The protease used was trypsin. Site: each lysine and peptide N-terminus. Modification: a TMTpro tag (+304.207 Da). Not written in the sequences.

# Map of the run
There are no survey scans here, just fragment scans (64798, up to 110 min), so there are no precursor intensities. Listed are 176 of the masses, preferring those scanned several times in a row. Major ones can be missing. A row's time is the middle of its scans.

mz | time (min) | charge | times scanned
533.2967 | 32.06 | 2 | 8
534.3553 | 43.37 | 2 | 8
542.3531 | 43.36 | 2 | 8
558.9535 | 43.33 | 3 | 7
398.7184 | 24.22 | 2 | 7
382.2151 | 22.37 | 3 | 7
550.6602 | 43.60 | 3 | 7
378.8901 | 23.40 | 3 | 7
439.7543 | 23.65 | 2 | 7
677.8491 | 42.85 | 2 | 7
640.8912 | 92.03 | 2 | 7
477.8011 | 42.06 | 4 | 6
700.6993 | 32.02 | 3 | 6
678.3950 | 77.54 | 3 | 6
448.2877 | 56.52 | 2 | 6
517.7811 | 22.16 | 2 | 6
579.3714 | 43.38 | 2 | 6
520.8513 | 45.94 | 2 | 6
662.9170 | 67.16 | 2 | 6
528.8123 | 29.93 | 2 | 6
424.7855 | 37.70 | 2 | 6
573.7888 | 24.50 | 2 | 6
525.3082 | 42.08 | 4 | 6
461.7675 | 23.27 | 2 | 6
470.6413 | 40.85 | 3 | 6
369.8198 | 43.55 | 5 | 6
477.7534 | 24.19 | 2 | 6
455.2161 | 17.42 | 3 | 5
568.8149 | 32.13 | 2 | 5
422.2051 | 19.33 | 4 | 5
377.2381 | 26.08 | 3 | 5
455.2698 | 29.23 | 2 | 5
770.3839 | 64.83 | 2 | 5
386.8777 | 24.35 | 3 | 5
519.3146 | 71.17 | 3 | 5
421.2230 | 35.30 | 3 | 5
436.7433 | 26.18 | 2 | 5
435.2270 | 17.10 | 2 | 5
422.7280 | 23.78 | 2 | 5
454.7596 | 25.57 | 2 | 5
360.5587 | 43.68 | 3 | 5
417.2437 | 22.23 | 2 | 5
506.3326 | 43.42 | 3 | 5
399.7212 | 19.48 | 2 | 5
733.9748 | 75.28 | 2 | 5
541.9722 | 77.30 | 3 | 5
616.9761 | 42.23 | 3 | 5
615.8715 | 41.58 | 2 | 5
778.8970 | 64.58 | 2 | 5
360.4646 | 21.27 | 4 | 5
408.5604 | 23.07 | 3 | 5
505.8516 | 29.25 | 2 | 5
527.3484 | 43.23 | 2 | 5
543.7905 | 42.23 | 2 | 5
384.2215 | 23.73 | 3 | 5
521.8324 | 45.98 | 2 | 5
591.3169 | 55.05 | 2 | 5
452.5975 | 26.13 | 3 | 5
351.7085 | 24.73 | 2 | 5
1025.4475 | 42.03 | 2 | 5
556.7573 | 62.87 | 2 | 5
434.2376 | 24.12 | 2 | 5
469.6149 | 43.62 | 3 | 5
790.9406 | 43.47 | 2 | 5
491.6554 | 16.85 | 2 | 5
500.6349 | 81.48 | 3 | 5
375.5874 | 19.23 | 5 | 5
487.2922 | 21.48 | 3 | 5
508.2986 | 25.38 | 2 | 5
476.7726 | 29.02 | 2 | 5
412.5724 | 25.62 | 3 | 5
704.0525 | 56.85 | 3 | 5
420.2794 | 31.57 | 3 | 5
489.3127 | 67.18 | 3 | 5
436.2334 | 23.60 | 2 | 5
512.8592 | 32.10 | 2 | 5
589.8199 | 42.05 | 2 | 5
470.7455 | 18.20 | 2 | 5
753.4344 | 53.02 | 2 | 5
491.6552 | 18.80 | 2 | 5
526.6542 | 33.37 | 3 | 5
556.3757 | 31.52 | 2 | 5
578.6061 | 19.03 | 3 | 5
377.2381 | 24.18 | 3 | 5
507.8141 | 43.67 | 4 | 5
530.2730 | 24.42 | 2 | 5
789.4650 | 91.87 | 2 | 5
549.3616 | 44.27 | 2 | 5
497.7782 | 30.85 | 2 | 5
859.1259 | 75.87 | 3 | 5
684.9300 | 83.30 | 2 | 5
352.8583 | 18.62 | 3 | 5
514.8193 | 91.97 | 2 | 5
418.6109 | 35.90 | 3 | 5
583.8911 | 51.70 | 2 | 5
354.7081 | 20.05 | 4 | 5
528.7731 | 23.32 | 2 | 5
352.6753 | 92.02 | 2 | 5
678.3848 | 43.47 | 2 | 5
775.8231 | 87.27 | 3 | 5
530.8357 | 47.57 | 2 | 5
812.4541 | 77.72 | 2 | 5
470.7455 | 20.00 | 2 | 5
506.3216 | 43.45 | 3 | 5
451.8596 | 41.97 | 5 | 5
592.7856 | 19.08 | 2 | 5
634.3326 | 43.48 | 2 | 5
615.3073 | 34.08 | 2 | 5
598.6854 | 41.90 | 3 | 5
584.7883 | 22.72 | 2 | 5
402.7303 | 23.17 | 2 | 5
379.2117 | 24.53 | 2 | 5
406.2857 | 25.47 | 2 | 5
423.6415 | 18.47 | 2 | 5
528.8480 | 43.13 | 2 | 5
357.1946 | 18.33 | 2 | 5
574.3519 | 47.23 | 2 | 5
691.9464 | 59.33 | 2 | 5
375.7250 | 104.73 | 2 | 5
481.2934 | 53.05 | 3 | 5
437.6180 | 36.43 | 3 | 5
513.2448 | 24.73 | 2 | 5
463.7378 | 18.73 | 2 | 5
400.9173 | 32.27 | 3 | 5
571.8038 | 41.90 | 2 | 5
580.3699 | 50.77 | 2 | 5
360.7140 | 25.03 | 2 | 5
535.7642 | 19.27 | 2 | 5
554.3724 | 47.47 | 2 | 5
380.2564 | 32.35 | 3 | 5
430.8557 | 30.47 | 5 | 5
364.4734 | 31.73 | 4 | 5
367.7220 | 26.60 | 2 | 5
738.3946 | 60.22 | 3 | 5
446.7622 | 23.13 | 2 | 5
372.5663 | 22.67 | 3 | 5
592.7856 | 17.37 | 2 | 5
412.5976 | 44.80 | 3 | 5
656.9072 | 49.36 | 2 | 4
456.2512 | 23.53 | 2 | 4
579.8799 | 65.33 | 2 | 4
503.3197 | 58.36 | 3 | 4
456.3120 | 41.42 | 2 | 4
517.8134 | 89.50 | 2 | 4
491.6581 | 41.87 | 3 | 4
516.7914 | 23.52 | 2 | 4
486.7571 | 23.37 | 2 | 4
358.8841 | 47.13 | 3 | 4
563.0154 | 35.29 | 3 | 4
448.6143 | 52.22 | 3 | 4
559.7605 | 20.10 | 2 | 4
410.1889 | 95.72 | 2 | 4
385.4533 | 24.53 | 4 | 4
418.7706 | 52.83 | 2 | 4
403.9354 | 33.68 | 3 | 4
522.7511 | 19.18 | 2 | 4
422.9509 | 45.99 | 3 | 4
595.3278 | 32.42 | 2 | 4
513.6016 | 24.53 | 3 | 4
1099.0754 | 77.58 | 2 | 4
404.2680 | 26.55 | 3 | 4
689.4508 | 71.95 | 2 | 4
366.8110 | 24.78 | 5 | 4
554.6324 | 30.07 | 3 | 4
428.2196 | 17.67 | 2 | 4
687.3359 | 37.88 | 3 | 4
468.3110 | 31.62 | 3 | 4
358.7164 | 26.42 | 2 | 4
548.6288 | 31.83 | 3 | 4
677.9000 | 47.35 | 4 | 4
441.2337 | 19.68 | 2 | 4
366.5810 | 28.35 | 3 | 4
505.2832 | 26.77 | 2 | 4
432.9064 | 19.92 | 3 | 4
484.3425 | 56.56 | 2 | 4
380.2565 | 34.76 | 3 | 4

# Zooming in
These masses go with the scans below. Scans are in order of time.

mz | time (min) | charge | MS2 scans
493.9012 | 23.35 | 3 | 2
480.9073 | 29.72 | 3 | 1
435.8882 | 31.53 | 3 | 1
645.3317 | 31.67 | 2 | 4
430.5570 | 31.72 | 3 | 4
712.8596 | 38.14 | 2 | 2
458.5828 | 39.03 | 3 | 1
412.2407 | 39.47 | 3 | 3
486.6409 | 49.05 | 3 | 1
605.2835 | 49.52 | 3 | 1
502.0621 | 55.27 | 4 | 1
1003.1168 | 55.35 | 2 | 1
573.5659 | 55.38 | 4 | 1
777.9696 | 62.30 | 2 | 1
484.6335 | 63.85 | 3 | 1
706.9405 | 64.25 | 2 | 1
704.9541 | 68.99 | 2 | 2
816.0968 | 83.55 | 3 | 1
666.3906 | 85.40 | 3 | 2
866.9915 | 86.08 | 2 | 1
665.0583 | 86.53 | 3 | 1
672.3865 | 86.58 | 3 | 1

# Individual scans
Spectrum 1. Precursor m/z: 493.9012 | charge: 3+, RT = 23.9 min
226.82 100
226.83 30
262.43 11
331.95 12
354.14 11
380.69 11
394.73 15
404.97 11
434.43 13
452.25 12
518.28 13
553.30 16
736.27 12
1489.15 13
Peptide call: unassigned

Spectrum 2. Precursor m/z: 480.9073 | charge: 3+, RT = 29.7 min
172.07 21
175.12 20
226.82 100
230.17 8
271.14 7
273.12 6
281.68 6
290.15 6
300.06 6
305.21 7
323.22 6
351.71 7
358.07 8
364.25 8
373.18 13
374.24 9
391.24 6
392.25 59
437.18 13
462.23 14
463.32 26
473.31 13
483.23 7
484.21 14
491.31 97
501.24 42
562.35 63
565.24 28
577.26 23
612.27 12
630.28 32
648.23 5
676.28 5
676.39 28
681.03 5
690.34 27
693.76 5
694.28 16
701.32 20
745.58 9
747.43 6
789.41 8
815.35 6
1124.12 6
Peptide call: SVANAEQM[Oxidation]DR
P(correct): 99%
Peak annotations:
172.07 21 none
175.12 20 y1+
226.82 100 none
230.17 8 none
271.14 7 none
273.12 6 y2-NH3+
281.68 6 none
290.15 6 y2+
300.06 6 none
305.21 7 tag ion
323.22 6 none
351.71 7 none
358.07 8 none
364.25 8 a1+
373.18 13 y3-CH4SO+
374.24 9 none
391.24 6 none
392.25 59 b1+
437.18 13 y3+
462.23 14 none
463.32 26 a2+
473.31 13 b2-H2O+
483.23 7 none
484.21 14 none
491.31 97 b2+
501.24 42 y4-CH4SO+
562.35 63 b3+
565.24 28 y4+
577.26 23 none
612.27 12 none
630.28 32 y5-CH4SO+
648.23 5 none
676.28 5 y5-H2O+
676.39 28 b4+
681.03 5 none
690.34 27 none
693.76 5 none
694.28 16 y5+
701.32 20 y6-CH4SO+
745.58 9 none
747.43 6 b5+
789.41 8 none
815.35 6 none
1124.12 6 none

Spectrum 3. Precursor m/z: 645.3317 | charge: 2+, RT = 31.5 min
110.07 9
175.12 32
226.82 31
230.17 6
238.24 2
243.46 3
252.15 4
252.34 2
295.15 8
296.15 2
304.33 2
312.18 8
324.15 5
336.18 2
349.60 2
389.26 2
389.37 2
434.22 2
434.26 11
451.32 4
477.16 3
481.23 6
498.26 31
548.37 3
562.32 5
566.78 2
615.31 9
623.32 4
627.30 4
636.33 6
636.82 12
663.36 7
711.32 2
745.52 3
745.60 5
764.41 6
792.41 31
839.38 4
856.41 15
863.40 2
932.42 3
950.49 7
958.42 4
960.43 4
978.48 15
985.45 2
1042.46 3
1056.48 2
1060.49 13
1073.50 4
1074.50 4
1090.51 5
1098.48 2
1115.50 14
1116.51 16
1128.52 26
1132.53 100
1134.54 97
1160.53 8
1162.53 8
Peptide call: EQTEWHR
P(correct): 99%
Peak annotations:
110.07 9 imm. H
175.12 32 y1+
226.82 31 none
230.17 6 none
238.24 2 none
243.46 3 none
252.15 4 none
252.34 2 none
295.15 8 y2-NH3+
296.15 2 none
304.33 2 none
312.18 8 y2+
324.15 5 none
336.18 2 none
349.60 2 none
389.26 2 none
389.37 2 none
434.22 2 none
434.26 11 b1+
451.32 4 none
477.16 3 none
481.23 6 y3-NH3+
498.26 31 y3+
548.37 3 none
562.32 5 b2+
566.78 2 none
615.31 9 none
623.32 4 none
627.30 4 y4+
636.33 6 parent-H2O++
636.82 12 parent-NH3++
663.36 7 b3+
711.32 2 y5-NH3+
745.52 3 none
745.60 5 none
764.41 6 a4+
792.41 31 b4+
839.38 4 y6-NH3+
856.41 15 y6+
863.40 2 none
932.42 3 none
950.49 7 a5+
958.42 4 none
960.43 4 none
978.48 15 b5+
985.45 2 none
1042.46 3 none
1056.48 2 none
1060.49 13 none
1073.50 4 none
1074.50 4 none
1090.51 5 none
1098.48 2 none
1115.50 14 none
1116.51 16 none
1128.52 26 none
1132.53 100 none
1134.54 97 none
1160.53 8 none
1162.53 8 none

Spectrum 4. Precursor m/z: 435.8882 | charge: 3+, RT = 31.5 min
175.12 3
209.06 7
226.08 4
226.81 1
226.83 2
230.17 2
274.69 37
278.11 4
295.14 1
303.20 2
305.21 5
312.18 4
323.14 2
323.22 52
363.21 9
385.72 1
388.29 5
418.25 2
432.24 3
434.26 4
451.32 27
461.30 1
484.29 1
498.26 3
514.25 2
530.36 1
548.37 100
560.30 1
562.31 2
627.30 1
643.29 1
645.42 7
Peptide call: EQTEW[Oxidation]HR
P(correct): 35%
Competing matches: none of these - 65%
Peak annotations:
175.12 3 y1+
209.06 7 none
226.08 4 none
226.81 1 none
226.83 2 none
230.17 2 none
274.69 37 none
278.11 4 none
295.14 1 none
303.20 2 none
305.21 5 tag ion
312.18 4 y2+
323.14 2 none
323.22 52 none
363.21 9 none
385.72 1 none
388.29 5 none
418.25 2 none
432.24 3 none
434.26 4 b1+
451.32 27 none
461.30 1 none
484.29 1 none
498.26 3 none
514.25 2 y3+
530.36 1 none
548.37 100 none
560.30 1 none
562.31 2 b2+
627.30 1 none
643.29 1 none
645.42 7 none

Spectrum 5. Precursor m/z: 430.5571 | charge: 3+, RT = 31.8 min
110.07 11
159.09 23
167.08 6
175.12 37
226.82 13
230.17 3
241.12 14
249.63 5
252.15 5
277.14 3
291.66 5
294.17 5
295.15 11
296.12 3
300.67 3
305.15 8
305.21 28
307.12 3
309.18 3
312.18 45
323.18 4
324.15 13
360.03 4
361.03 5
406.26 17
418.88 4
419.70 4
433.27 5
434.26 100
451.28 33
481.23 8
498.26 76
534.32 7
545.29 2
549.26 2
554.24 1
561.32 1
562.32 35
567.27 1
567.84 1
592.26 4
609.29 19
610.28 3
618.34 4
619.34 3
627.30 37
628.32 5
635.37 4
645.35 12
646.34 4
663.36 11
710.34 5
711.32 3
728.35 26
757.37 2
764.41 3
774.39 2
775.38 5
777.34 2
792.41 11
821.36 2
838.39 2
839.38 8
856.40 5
Same neutral mass as scan 3, at another charge and at about the same time. Shared peaks include scan 3's b2+, b3+, b4+, y1+, y2+, y3+, y4+ and y6+.
Peptide call: EQTEWHR
P(correct): 99%
Peak annotations:
110.07 11 imm. H
159.09 23 imm. W
167.08 6 none
175.12 37 y1+
226.82 13 none
230.17 3 none
241.12 14 y3-NH3++
249.63 5 y3++
252.15 5 none
277.14 3 none
291.66 5 none
294.17 5 y2-H2O+
295.15 11 y2-NH3+
296.12 3 none
300.67 3 none
305.15 8 y4-H2O++
305.21 28 tag ion
307.12 3 none
309.18 3 none
312.18 45 y2+
323.18 4 none
324.15 13 internal WH
360.03 4 none
361.03 5 none
406.26 17 a1+
418.88 4 none
419.70 4 y6-H2O++
433.27 5 none
434.26 100 b1+
451.28 33 none
481.23 8 y3-NH3+
498.26 76 y3+
534.32 7 a2+
545.29 2 b2-NH3+
549.26 2 none
554.24 1 internal TEWH
561.32 1 none
562.32 35 b2+
567.27 1 none
567.84 1 none
592.26 4 none
609.29 19 y4-H2O+
610.28 3 none
618.34 4 none
619.34 3 none
627.30 37 y4+
628.32 5 none
635.37 4 a3+
645.35 12 b3-H2O+
646.34 4 b3-NH3+
663.36 11 b3+
710.34 5 y5-H2O+
711.32 3 y5-NH3+
728.35 26 y5+
757.37 2 none
764.41 3 a4+
774.39 2 b4-H2O+
775.38 5 b4-NH3+
777.34 2 none
792.41 11 b4+
821.36 2 none
838.39 2 y6-H2O+
839.38 8 y6-NH3+
856.40 5 y6+

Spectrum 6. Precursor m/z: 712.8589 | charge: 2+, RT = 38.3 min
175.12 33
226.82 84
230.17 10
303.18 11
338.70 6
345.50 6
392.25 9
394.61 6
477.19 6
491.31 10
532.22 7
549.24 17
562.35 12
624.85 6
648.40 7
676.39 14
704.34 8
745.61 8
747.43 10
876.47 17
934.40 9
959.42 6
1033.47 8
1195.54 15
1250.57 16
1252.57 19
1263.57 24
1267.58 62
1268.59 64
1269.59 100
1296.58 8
Compared with scan 2, the neutral mass is about 16.00 Da lighter. Shared peaks include that scan's b1+, b2+, b3+, b4+, b5+ and y1+. Shifted by that mass: that scan's y4+ to 549.24.
Peptide call: SVANAEQMDR
P(correct): 99%
Peak annotations:
175.12 33 y1+
226.82 84 none
230.17 10 none
303.18 11 none
338.70 6 none
345.50 6 none
392.25 9 b1+
394.61 6 none
477.19 6 none
491.31 10 b2+
532.22 7 y4-NH3+
549.24 17 y4+
562.35 12 b3+
624.85 6 none
648.40 7 a4+
676.39 14 b4+
704.34 8 parent-NH3++
745.61 8 none
747.43 10 b5+
876.47 17 b6+
934.40 9 y8+
959.42 6 none
1033.47 8 y9+
1195.54 15 none
1250.57 16 none
1252.57 19 none
1263.57 24 none
1267.58 62 none
1268.59 64 none
1269.59 100 none
1296.58 8 none

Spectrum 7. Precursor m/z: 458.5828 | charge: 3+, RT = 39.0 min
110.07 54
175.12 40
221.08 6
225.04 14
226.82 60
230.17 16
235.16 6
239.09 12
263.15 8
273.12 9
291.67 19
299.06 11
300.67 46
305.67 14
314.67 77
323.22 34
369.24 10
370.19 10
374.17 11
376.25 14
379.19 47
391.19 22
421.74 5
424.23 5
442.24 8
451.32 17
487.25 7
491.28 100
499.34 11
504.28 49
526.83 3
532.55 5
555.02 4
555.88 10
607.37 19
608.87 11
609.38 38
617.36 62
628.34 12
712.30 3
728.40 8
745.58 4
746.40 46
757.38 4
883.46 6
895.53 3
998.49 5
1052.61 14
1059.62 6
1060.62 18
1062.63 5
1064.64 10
Peptide call: AN[Deamidated]HEILTDR
P(correct): 99%
Peak annotations:
110.07 54 imm. H
175.12 40 y1+
221.08 6 none
225.04 14 none
226.82 60 none
230.17 16 none
235.16 6 none
239.09 12 none
263.15 8 none
273.12 9 y2-NH3+
291.67 19 none
299.06 11 none
300.67 46 y5-NH3++
305.67 14 b3-H2O++
314.67 77 b3++
323.22 34 none
369.24 10 none
370.19 10 b4-H2O++
374.17 11 y3-NH3+
376.25 14 b1+
379.19 47 b4++
391.19 22 y3+
421.74 5 none
424.23 5 none
442.24 8 y7++
451.32 17 none
487.25 7 y4-NH3+
491.28 100 b2+
499.34 11 none
504.28 49 y4+
526.83 3 none
532.55 5 none
555.02 4 none
555.88 10 none
607.37 19 none
608.87 11 none
609.38 38 none
617.36 62 y5+
628.34 12 b3+
712.30 3 none
728.40 8 y6-H2O+
745.58 4 none
746.40 46 y6+
757.38 4 b4+
883.46 6 y7+
895.53 3 none
998.49 5 y8+
1052.61 14 none
1059.62 6 none
1060.62 18 none
1062.63 5 none
1064.64 10 none

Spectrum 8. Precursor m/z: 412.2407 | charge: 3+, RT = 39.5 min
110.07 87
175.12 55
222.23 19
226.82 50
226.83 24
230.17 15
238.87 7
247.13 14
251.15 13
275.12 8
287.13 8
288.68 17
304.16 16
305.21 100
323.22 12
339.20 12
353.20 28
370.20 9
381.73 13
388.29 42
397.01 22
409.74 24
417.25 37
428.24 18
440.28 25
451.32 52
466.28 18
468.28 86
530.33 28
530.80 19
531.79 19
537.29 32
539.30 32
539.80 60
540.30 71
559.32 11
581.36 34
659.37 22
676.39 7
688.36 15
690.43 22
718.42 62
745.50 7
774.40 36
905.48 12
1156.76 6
Peptide call: RDELLER
P(correct): 99%
Peak annotations:
110.07 87 none
175.12 55 y1+
222.23 19 none
226.82 50 none
226.83 24 none
230.17 15 none
238.87 7 none
247.13 14 none
251.15 13 none
275.12 8 none
287.13 8 y2-NH3+
288.68 17 b2++
304.16 16 y2+
305.21 100 tag ion
323.22 12 none
339.20 12 none
353.20 28 b3++
370.20 9 none
381.73 13 none
388.29 42 none
397.01 22 none
409.74 24 b4++
417.25 37 y3+
428.24 18 none
440.28 25 none
451.32 52 none
466.28 18 b5++
468.28 86 none
530.33 28 y4+
530.80 19 b6++
531.79 19 none
537.29 32 none
539.30 32 none
539.80 60 none
540.30 71 none
559.32 11 b2-NH3+
581.36 34 none
659.37 22 y5+
676.39 7 none
688.36 15 b3-NH3+
690.43 22 none
718.42 62 none
745.50 7 none
774.40 36 y6+
905.48 12 none
1156.76 6 none

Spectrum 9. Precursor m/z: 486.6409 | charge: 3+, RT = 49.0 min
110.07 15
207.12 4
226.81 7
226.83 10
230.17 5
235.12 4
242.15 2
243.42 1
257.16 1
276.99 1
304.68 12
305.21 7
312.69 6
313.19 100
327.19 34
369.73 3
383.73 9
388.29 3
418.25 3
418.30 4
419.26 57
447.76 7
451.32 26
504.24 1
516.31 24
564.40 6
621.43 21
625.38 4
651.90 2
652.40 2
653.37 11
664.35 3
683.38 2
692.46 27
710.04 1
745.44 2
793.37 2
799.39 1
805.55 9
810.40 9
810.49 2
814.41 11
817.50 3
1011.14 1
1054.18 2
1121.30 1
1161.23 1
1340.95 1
Peptide call: NPHLAGIK
P(correct): 99%
Peak annotations:
110.07 15 imm. H
207.12 4 internal PH-CO
226.81 7 none
226.83 10 none
230.17 5 none
235.12 4 internal PH
242.15 2 internal LAG
243.42 1 none
257.16 1 none
276.99 1 none
304.68 12 none
305.21 7 tag ion
312.69 6 none
313.19 100 none
327.19 34 b3++
369.73 3 none
383.73 9 b4++
388.29 3 none
418.25 3 none
418.30 4 none
419.26 57 b1+
447.76 7 b6++
451.32 26 y1+
504.24 1 none
516.31 24 b2+
564.40 6 y2+
621.43 21 y3+
625.38 4 a3+
651.90 2 none
652.40 2 none
653.37 11 b3+
664.35 3 none
683.38 2 none
692.46 27 y4+
710.04 1 none
745.44 2 none
793.37 2 none
799.39 1 none
805.55 9 y5+
810.40 9 none
810.49 2 none
814.41 11 none
817.50 3 none
1011.14 1 none
1054.18 2 none
1121.30 1 none
1161.23 1 none
1340.95 1 none

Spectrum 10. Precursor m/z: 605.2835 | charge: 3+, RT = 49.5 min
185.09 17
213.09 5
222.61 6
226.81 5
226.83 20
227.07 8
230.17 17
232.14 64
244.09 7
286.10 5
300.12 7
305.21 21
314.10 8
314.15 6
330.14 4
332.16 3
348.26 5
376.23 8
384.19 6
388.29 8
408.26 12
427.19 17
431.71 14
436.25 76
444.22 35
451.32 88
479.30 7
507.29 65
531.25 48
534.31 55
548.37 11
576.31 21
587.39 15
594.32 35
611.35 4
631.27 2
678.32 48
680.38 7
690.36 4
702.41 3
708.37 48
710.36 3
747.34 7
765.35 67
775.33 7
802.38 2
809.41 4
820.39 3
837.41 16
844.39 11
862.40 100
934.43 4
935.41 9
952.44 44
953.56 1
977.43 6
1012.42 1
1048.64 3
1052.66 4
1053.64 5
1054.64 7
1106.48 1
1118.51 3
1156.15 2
Peptide call: MASNEDPSFSPDGR
P(correct): 99%
Peak annotations:
185.09 17 internal PS
213.09 5 internal DP
222.61 6 y4++
226.81 5 none
226.83 20 none
227.07 8 none
230.17 17 none
232.14 64 y2+
244.09 7 internal NE
286.10 5 none
300.12 7 internal DPS
305.21 21 tag ion
314.10 8 none
314.15 6 internal PSF-H2O
330.14 4 y3-NH3+
332.16 3 internal PSF
348.26 5 none
376.23 8 none
384.19 6 none
388.29 8 none
408.26 12 a1+
427.19 17 y4-NH3+
431.71 14 y8++
436.25 76 b1+
444.22 35 y4+
451.32 88 none
479.30 7 a2+
507.29 65 b2+
531.25 48 y5+
534.31 55 none
548.37 11 none
576.31 21 b3-H2O+
587.39 15 none
594.32 35 b3+
611.35 4 none
631.27 2 internal PSFSPD
678.32 48 y6+
680.38 7 none
690.36 4 b4-H2O+
702.41 3 none
708.37 48 b4+
710.36 3 none
747.34 7 y7-H2O+
765.35 67 y7+
775.33 7 none
802.38 2 none
809.41 4 a5+
820.39 3 b5-NH3+
837.41 16 b5+
844.39 11 y8-H2O+
862.40 100 y8+
934.43 4 b6-H2O+
935.41 9 b6-NH3+
952.44 44 b6+
953.56 1 none
977.43 6 y9+
1012.42 1 none
1048.64 3 none
1052.66 4 none
1053.64 5 none
1054.64 7 none
1106.48 1 y10+
1118.51 3 b8-H2O+
1156.15 2 none

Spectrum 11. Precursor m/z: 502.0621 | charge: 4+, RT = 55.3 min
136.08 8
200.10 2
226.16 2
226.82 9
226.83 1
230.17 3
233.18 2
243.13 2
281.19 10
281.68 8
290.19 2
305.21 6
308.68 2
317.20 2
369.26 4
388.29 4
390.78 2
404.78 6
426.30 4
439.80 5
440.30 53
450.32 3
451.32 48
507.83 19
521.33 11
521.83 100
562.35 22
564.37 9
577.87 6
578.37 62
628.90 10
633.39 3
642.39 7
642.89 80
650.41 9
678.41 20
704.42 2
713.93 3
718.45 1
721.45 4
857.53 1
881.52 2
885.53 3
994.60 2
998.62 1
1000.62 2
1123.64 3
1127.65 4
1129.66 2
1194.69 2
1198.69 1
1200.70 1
Peptide call: KAAYLEAAQK
P(correct): 99%
Peak annotations:
136.08 8 imm. Y
200.10 2 internal AQ
226.16 2 y1++
226.82 9 none
226.83 1 none
230.17 3 none
233.18 2 none
243.13 2 internal LE
281.19 10 none
281.68 8 y2-NH3++
290.19 2 y2++
305.21 6 tag ion
308.68 2 none
317.20 2 y3-NH3++
369.26 4 b1++
388.29 4 none
390.78 2 none
404.78 6 b2++
426.30 4 none
439.80 5 none
440.30 53 b3++
450.32 3 none
451.32 48 y1+
507.83 19 none
521.33 11 none
521.83 100 b4++
562.35 22 y2-NH3+
564.37 9 none
577.87 6 none
578.37 62 b5++
628.90 10 none
633.39 3 y3-NH3+
642.39 7 none
642.89 80 b6++
650.41 9 y3+
678.41 20 b7++
704.42 2 y4-NH3+
713.93 3 b8++
718.45 1 none
721.45 4 y4+
857.53 1 none
881.52 2 none
885.53 3 none
994.60 2 none
998.62 1 none
1000.62 2 none
1123.64 3 none
1127.65 4 none
1129.66 2 none
1194.69 2 none
1198.69 1 none
1200.70 1 none

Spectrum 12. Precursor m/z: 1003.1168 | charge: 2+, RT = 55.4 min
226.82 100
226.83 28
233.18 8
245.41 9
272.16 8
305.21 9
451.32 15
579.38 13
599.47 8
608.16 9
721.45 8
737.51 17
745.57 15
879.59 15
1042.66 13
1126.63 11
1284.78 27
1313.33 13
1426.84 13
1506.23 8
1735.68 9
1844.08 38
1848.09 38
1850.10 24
Peptide call: KAAYLEAAQK
P(correct): 99%
Peak annotations:
226.82 100 none
226.83 28 none
233.18 8 none
245.41 9 none
272.16 8 none
305.21 9 tag ion
451.32 15 y1+
579.38 13 y2+
599.47 8 none
608.16 9 none
721.45 8 y4+
737.51 17 b1+
745.57 15 none
879.59 15 b3+
1042.66 13 b4+
1126.63 11 y7+
1284.78 27 b6+
1313.33 13 none
1426.84 13 b8+
1506.23 8 none
1735.68 9 none
1844.08 38 none
1848.09 38 none
1850.10 24 none

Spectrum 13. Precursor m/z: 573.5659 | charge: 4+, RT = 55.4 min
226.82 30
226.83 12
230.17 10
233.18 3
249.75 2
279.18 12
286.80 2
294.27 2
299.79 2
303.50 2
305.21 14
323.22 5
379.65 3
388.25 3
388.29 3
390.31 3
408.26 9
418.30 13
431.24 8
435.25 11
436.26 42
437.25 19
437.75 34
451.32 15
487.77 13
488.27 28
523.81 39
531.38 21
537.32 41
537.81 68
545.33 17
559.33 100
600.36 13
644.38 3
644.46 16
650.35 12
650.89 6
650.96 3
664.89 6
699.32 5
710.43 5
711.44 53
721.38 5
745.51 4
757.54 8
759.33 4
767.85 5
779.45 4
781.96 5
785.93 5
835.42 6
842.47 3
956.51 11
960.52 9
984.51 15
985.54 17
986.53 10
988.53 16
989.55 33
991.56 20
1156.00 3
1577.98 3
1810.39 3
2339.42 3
Peptide call: ILILHAD[Dehydrated]HEQNASTSTVR
P(correct): 35%
Competing matches: none of these - 65%
Peak annotations:
226.82 30 none
226.83 12 none
230.17 10 none
233.18 3 none
249.75 2 none
279.18 12 none
286.80 2 none
294.27 2 none
299.79 2 none
303.50 2 none
305.21 14 tag ion
323.22 5 none
379.65 3 none
388.25 3 none
388.29 3 none
390.31 3 a1+
408.26 9 none
418.30 13 b1+
431.24 8 none
435.25 11 none
436.26 42 none
437.25 19 none
437.75 34 none
451.32 15 none
487.77 13 none
488.27 28 none
523.81 39 none
531.38 21 b2+
537.32 41 none
537.81 68 none
545.33 17 none
559.33 100 none
600.36 13 b8++
644.38 3 none
644.46 16 b3+
650.35 12 y6+
650.89 6 none
650.96 3 none
664.89 6 b9++
699.32 5 y13++
710.43 5 none
711.44 53 none
721.38 5 y7+
745.51 4 none
757.54 8 b4+
759.33 4 none
767.85 5 y14++
779.45 4 none
781.96 5 none
785.93 5 b11++
835.42 6 y8+
842.47 3 none
956.51 11 none
960.52 9 none
984.51 15 none
985.54 17 none
986.53 10 none
988.53 16 none
989.55 33 none
991.56 20 none
1156.00 3 none
1577.98 3 none
1810.39 3 none
2339.42 3 none

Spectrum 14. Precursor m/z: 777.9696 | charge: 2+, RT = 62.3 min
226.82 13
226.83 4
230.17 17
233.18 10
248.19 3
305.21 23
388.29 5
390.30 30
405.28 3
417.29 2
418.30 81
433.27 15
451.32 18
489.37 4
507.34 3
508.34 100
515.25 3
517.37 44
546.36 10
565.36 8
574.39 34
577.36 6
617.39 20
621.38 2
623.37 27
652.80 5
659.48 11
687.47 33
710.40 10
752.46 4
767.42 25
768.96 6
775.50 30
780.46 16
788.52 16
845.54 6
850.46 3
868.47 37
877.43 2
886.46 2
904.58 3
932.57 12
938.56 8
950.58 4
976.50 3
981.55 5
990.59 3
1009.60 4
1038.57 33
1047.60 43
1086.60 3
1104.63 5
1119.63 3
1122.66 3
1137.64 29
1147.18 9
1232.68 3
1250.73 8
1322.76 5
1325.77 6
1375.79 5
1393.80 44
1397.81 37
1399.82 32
Peptide call: IVGITGSN[Deamidated]GK
P(correct): 99%
Peak annotations:
226.82 13 none
226.83 4 none
230.17 17 none
233.18 10 none
248.19 3 none
305.21 23 tag ion
388.29 5 none
390.30 30 a1+
405.28 3 none
417.29 2 none
418.30 81 b1+
433.27 15 none
451.32 18 y1+
489.37 4 a2+
507.34 3 none
508.34 100 y2+
515.25 3 none
517.37 44 b2+
546.36 10 none
565.36 8 none
574.39 34 b3+
577.36 6 none
617.39 20 none
621.38 2 none
623.37 27 y3+
652.80 5 none
659.48 11 a4+
687.47 33 b4+
710.40 10 y4+
752.46 4 none
767.42 25 y5+
768.96 6 parent-H2O++
775.50 30 none
780.46 16 none
788.52 16 b5+
845.54 6 b6+
850.46 3 y6-H2O+
868.47 37 y6+
877.43 2 none
886.46 2 none
904.58 3 none
932.57 12 b7+
938.56 8 none
950.58 4 none
976.50 3 none
981.55 5 y7+
990.59 3 none
1009.60 4 none
1038.57 33 y8+
1047.60 43 b8+
1086.60 3 none
1104.63 5 b9+
1119.63 3 y9-H2O+
1122.66 3 none
1137.64 29 y9+
1147.18 9 none
1232.68 3 none
1250.73 8 none
1322.76 5 none
1325.77 6 none
1375.79 5 none
1393.80 44 none
1397.81 37 none
1399.82 32 none

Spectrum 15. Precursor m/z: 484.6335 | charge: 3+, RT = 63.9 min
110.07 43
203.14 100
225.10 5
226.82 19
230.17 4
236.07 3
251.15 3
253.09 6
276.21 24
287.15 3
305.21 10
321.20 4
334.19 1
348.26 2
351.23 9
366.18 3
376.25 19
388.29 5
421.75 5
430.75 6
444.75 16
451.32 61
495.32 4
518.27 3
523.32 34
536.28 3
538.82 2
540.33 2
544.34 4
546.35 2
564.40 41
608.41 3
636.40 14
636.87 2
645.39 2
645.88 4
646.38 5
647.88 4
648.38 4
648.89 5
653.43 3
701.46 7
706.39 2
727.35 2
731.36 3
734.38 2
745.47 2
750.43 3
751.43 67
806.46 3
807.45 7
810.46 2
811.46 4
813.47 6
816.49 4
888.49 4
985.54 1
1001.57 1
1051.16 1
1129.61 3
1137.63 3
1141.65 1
Peptide call: AFIDHLK
P(correct): 99%
Peak annotations:
110.07 43 imm. H
203.14 100 none
225.10 5 internal DH-CO
226.82 19 none
230.17 4 none
236.07 3 none
251.15 3 internal HL
253.09 6 internal DH
276.21 24 none
287.15 3 none
305.21 10 tag ion
321.20 4 none
334.19 1 none
348.26 2 a1+
351.23 9 y3++
366.18 3 internal IDH
376.25 19 b1+
388.29 5 none
421.75 5 none
430.75 6 none
444.75 16 b5++
451.32 61 y1+
495.32 4 a2+
518.27 3 none
523.32 34 b2+
536.28 3 none
538.82 2 y6++
540.33 2 none
544.34 4 none
546.35 2 none
564.40 41 y2+
608.41 3 a3+
636.40 14 b3+
636.87 2 none
645.39 2 none
645.88 4 none
646.38 5 none
647.88 4 none
648.38 4 none
648.89 5 none
653.43 3 none
701.46 7 y3+
706.39 2 none
727.35 2 none
731.36 3 none
734.38 2 none
745.47 2 none
750.43 3 none
751.43 67 b4+
806.46 3 none
807.45 7 none
810.46 2 none
811.46 4 none
813.47 6 none
816.49 4 y4+
888.49 4 b5+
985.54 1 none
1001.57 1 b6+
1051.16 1 none
1129.61 3 none
1137.63 3 none
1141.65 1 none

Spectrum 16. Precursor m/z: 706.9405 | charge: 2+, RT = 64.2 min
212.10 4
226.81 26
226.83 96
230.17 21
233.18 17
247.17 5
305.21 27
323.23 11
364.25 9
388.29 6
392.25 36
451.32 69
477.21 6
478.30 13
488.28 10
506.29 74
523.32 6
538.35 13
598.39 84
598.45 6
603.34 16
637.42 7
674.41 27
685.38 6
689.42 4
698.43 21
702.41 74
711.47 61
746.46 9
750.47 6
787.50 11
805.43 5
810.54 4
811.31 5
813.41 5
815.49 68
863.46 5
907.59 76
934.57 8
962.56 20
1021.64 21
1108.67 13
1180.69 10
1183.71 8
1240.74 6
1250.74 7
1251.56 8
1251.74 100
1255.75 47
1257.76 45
Peptide call: SNPVIFK
P(correct): 99%
Peak annotations:
212.10 4 internal NP
226.81 26 none
226.83 96 none
230.17 21 none
233.18 17 none
247.17 5 none
305.21 27 tag ion
323.23 11 none
364.25 9 a1+
388.29 6 none
392.25 36 b1+
451.32 69 y1+
477.21 6 none
478.30 13 a2+
488.28 10 b2-H2O+
506.29 74 b2+
523.32 6 none
538.35 13 none
598.39 84 y2+
598.45 6 none
603.34 16 b3+
637.42 7 none
674.41 27 a4+
685.38 6 b4-NH3+
689.42 4 none
698.43 21 parent-NH3++
702.41 74 b4+
711.47 61 y3+
746.46 9 none
750.47 6 none
787.50 11 a5+
805.43 5 none
810.54 4 y4+
811.31 5 none
813.41 5 none
815.49 68 b5+
863.46 5 none
907.59 76 y5+
934.57 8 a6+
962.56 20 b6+
1021.64 21 y6+
1108.67 13 none
1180.69 10 none
1183.71 8 none
1240.74 6 none
1250.74 7 none
1251.56 8 none
1251.74 100 none
1255.75 47 none
1257.76 45 none

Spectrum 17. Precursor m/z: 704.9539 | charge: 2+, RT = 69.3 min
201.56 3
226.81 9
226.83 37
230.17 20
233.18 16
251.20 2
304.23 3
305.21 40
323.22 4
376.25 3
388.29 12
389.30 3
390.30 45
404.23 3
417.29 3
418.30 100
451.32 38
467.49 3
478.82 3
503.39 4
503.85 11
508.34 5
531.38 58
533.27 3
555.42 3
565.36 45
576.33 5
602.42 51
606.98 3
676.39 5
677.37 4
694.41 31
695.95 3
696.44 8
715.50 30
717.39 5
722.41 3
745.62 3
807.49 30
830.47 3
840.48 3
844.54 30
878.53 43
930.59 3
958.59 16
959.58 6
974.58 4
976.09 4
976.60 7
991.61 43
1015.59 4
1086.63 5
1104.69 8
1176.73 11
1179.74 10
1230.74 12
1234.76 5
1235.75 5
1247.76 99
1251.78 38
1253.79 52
Peptide call: IIALENK
P(correct): 80%
Competing matches: LLAIENK - 20%
These differ only by I and L, which have the same mass.
Peak annotations for the first candidate:
201.56 3 none
226.81 9 none
226.83 37 none
230.17 20 none
233.18 16 none
251.20 2 none
304.23 3 none
305.21 40 tag ion
323.22 4 none
376.25 3 none
388.29 12 none
389.30 3 none
390.30 45 a1+
404.23 3 none
417.29 3 none
418.30 100 b1+
451.32 38 y1+
467.49 3 none
478.82 3 none
503.39 4 a2+
503.85 11 none
508.34 5 none
531.38 58 b2+
533.27 3 none
555.42 3 none
565.36 45 y2+
576.33 5 none
602.42 51 b3+
606.98 3 none
676.39 5 y3-H2O+
677.37 4 y3-NH3+
694.41 31 y3+
695.95 3 parent-H2O++
696.44 8 parent-NH3++
715.50 30 b4+
717.39 5 none
722.41 3 none
745.62 3 none
807.49 30 y4+
830.47 3 none
840.48 3 none
844.54 30 b5+
878.53 43 y5+
930.59 3 a6+
958.59 16 b6+
959.58 6 none
974.58 4 y6-NH3+
976.09 4 none
976.60 7 none
991.61 43 y6+
1015.59 4 none
1086.63 5 none
1104.69 8 none
1176.73 11 none
1179.74 10 none
1230.74 12 none
1234.76 5 none
1235.75 5 none
1247.76 99 none
1251.78 38 none
1253.79 52 none

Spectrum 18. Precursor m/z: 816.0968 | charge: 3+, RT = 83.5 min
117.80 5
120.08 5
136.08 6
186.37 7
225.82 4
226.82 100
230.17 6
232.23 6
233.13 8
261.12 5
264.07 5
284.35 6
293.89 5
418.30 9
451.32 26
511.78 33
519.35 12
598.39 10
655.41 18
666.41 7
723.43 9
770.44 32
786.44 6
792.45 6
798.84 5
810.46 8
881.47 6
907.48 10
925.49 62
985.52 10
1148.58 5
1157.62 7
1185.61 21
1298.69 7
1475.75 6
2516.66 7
Peptide call: LTFGSDPYLYSQN[Deamidated]GFK
P(correct): 99%
Peak annotations:
117.80 5 none
120.08 5 imm. F
136.08 6 imm. Y
186.37 7 none
225.82 4 none
226.82 100 none
230.17 6 none
232.23 6 none
233.13 8 internal PY-CO
261.12 5 internal PY
264.07 5 none
284.35 6 none
293.89 5 none
418.30 9 b1+
451.32 26 y1+
511.78 33 none
519.35 12 b2+
598.39 10 y2+
655.41 18 y3+
666.41 7 b3+
723.43 9 b4+
770.44 32 y4+
786.44 6 none
792.45 6 b5-H2O+
798.84 5 none
810.46 8 b5+
881.47 6 y5-NH3+
907.48 10 b6-H2O+
925.49 62 b6+
985.52 10 y6+
1148.58 5 y7+
1157.62 7 none
1185.61 21 b8+
1298.69 7 b9+
1475.75 6 none
2516.66 7 none

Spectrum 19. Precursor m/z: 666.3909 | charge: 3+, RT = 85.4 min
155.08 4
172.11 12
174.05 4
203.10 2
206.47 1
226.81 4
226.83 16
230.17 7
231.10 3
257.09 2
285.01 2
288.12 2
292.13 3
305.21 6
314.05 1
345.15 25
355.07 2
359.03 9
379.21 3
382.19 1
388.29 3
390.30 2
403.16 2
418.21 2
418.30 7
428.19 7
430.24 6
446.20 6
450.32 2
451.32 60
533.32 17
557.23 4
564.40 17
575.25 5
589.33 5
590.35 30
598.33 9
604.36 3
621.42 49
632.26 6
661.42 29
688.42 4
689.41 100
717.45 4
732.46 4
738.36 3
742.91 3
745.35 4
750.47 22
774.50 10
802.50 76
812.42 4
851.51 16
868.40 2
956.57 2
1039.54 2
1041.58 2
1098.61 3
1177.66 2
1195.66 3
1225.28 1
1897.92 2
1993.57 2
Peptide call: LDGVIPGW[Trp->Kynurenin]TEGLK
P(correct): 90%
Peak annotations:
155.08 4 internal PG
172.11 12 none
174.05 4 none
203.10 2 internal TE-CO
206.47 1 none
226.81 4 none
226.83 16 none
230.17 7 none
231.10 3 internal TE
257.09 2 none
285.01 2 none
288.12 2 internal TEG
292.13 3 internal W[Trp->Kynurenin]T
305.21 6 tag ion
314.05 1 none
345.15 25 internal PGW[Trp->Kynurenin]
355.07 2 none
359.03 9 none
379.21 3 none
382.19 1 none
388.29 3 none
390.30 2 a1+
403.16 2 none
418.21 2 none
418.30 7 b1+
428.19 7 none
430.24 6 none
446.20 6 internal PGW[Trp->Kynurenin]T
450.32 2 none
451.32 60 y1+
533.32 17 b2+
557.23 4 none
564.40 17 y2+
575.25 5 internal PGW[Trp->Kynurenin]TE
589.33 5 y8-H2O++
590.35 30 b3+
598.33 9 y8++
604.36 3 none
621.42 49 y3+
632.26 6 internal PGW[Trp->Kynurenin]TEG
661.42 29 a4+
688.42 4 none
689.41 100 b4+
717.45 4 none
732.46 4 y4-H2O+
738.36 3 none
742.91 3 none
745.35 4 none
750.47 22 y4+
774.50 10 a5+
802.50 76 b5+
812.42 4 none
851.51 16 y5+
868.40 2 none
956.57 2 b7+
1039.54 2 none
1041.58 2 y6+
1098.61 3 y7+
1177.66 2 y8-H2O+
1195.66 3 y8+
1225.28 1 none
1897.92 2 none
1993.57 2 none

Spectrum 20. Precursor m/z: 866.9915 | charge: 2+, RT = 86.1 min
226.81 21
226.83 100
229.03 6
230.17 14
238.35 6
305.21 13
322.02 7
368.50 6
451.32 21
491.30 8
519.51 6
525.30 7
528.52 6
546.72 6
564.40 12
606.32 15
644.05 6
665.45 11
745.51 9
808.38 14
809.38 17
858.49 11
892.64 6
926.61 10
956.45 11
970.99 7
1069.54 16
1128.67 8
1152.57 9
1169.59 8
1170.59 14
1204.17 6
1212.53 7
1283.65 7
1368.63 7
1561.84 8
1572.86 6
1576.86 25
Peptide call: WDSDFLTLK
P(correct): 99%
Peak annotations:
226.81 21 none
226.83 100 none
229.03 6 none
230.17 14 none
238.35 6 none
305.21 13 tag ion
322.02 7 none
368.50 6 none
451.32 21 y1+
491.30 8 b1+
519.51 6 none
525.30 7 none
528.52 6 none
546.72 6 none
564.40 12 y2+
606.32 15 b2+
644.05 6 none
665.45 11 y3+
745.51 9 none
808.38 14 b4+
809.38 17 none
858.49 11 parent-NH3++
892.64 6 none
926.61 10 none
956.45 11 none
970.99 7 none
1069.54 16 none
1128.67 8 none
1152.57 9 none
1169.59 8 b7+
1170.59 14 none
1204.17 6 none
1212.53 7 none
1283.65 7 none
1368.63 7 none
1561.84 8 none
1572.86 6 none
1576.86 25 none

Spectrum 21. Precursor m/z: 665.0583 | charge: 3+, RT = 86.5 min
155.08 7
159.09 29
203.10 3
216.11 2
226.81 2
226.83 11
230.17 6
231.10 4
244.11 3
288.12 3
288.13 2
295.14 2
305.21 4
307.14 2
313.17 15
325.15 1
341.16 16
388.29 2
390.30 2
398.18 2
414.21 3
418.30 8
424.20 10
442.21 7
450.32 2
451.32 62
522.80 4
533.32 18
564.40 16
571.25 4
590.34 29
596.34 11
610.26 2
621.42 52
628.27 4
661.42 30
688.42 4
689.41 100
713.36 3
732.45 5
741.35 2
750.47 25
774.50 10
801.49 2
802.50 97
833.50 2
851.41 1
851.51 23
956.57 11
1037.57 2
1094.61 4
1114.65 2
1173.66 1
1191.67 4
Compared with scan 19, this peptide measures about 4.00 Da lighter. Shared peaks include scan 19's b4+, b5+, b7+, y1+, y2+, y3+, y4+ and y5+. Moved by the same mass, divided by the ion's charge: that scan's y7+ to 1094.61, y8+ to 1191.67, y8++ to 596.34.
Peptide call: LDGVIPGWTEGLK
P(correct): 99%
Peak annotations:
155.08 7 internal PG
159.09 29 imm. W
203.10 3 internal TE-CO
216.11 2 internal GW-CO
226.81 2 none
226.83 11 none
230.17 6 none
231.10 4 internal TE
244.11 3 internal GW
288.12 3 internal TEG
288.13 2 internal WT
295.14 2 none
305.21 4 tag ion
307.14 2 none
313.17 15 none
325.15 1 none
341.16 16 internal PGW
388.29 2 none
390.30 2 a1+
398.18 2 none
414.21 3 none
418.30 8 b1+
424.20 10 none
442.21 7 internal PGWT
450.32 2 none
451.32 62 y1+
522.80 4 none
533.32 18 b2+
564.40 16 y2+
571.25 4 internal PGWTE
590.34 29 b3+
596.34 11 y8++
610.26 2 none
621.42 52 y3+
628.27 4 internal PGWTEG
661.42 30 a4+
688.42 4 none
689.41 100 b4+
713.36 3 none
732.45 5 y4-H2O+
741.35 2 none
750.47 25 y4+
774.50 10 a5+
801.49 2 none
802.50 97 b5+
833.50 2 y5-H2O+
851.41 1 none
851.51 23 y5+
956.57 11 b7+
1037.57 2 none
1094.61 4 y7+
1114.65 2 none
1173.66 1 y8-H2O+
1191.67 4 y8+

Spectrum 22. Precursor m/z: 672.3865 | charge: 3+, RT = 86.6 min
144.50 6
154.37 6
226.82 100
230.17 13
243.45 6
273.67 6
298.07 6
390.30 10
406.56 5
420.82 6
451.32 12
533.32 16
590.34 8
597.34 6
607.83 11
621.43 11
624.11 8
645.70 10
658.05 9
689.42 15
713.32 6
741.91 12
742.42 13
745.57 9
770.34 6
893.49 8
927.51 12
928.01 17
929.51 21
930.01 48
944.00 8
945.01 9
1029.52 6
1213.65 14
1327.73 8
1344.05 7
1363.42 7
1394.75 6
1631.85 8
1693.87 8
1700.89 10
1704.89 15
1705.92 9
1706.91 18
Relative to scan 21, the neutral mass is about 21.98 Da heavier. The peaks in common include scan 21's b2+, b3+, b4+, y1+ and y3+. Moved by the same mass: scan 21's y8+ to 1213.65.
Peptide call: LDGVIPGWTEGLK with a sodium ion in place of a proton (+21.982 Da); the site is not settled
P(correct): 90%
Peak annotations:
144.50 6 none
154.37 6 none
226.82 100 none
230.17 13 none
243.45 6 none
273.67 6 none
298.07 6 none
390.30 10 a1+
406.56 5 none
420.82 6 none
451.32 12 y1+
533.32 16 b2+
590.34 8 b3+
597.34 6 none
607.83 11 none
621.43 11 y3+
624.11 8 none
645.70 10 none
658.05 9 none
689.42 15 b4+
713.32 6 none
741.91 12 y11++
742.42 13 y11++ isotope
745.57 9 none
770.34 6 none
893.49 8 none
927.51 12 none
928.01 17 none
929.51 21 none
930.01 48 none
944.00 8 none
945.01 9 none
1029.52 6 none
1213.65 14 y8+
1327.73 8 none
1344.05 7 none
1363.42 7 none
1394.75 6 b10+
1631.85 8 none
1693.87 8 none
1700.89 10 none
1704.89 15 none
1705.92 9 none
1706.91 18 none

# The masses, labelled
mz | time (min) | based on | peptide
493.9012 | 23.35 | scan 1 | unknown
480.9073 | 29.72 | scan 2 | SVANAEQM[Oxidation]DR
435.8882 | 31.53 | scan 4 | EQTEW[Oxidation]HR (only a guess)
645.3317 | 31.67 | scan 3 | EQTEWHR
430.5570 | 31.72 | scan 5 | EQTEWHR
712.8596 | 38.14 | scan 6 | SVANAEQMDR
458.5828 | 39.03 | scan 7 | AN[Deamidated]HEILTDR
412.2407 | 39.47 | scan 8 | RDELLER
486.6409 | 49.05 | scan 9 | NPHLAGIK
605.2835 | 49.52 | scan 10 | MASNEDPSFSPDGR
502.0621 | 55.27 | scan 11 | KAAYLEAAQK
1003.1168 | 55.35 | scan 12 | KAAYLEAAQK
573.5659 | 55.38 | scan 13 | ILILHAD[Dehydrated]HEQNASTSTVR (only a guess)
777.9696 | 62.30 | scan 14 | IVGITGSN[Deamidated]GK
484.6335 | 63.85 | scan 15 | AFIDHLK
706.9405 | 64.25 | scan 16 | SNPVIFK
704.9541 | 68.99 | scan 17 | IIALENK (I or L uncertain)
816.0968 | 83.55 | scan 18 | LTFGSDPYLYSQN[Deamidated]GFK
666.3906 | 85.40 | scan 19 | LDGVIPGW[Trp->Kynurenin]TEGLK
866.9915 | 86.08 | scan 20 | WDSDFLTLK
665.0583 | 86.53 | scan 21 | LDGVIPGWTEGLK
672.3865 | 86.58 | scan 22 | LDGVIPGWTEGLK, carrying a sodium ion in place of a proton (+21.982 Da) at an undetermined site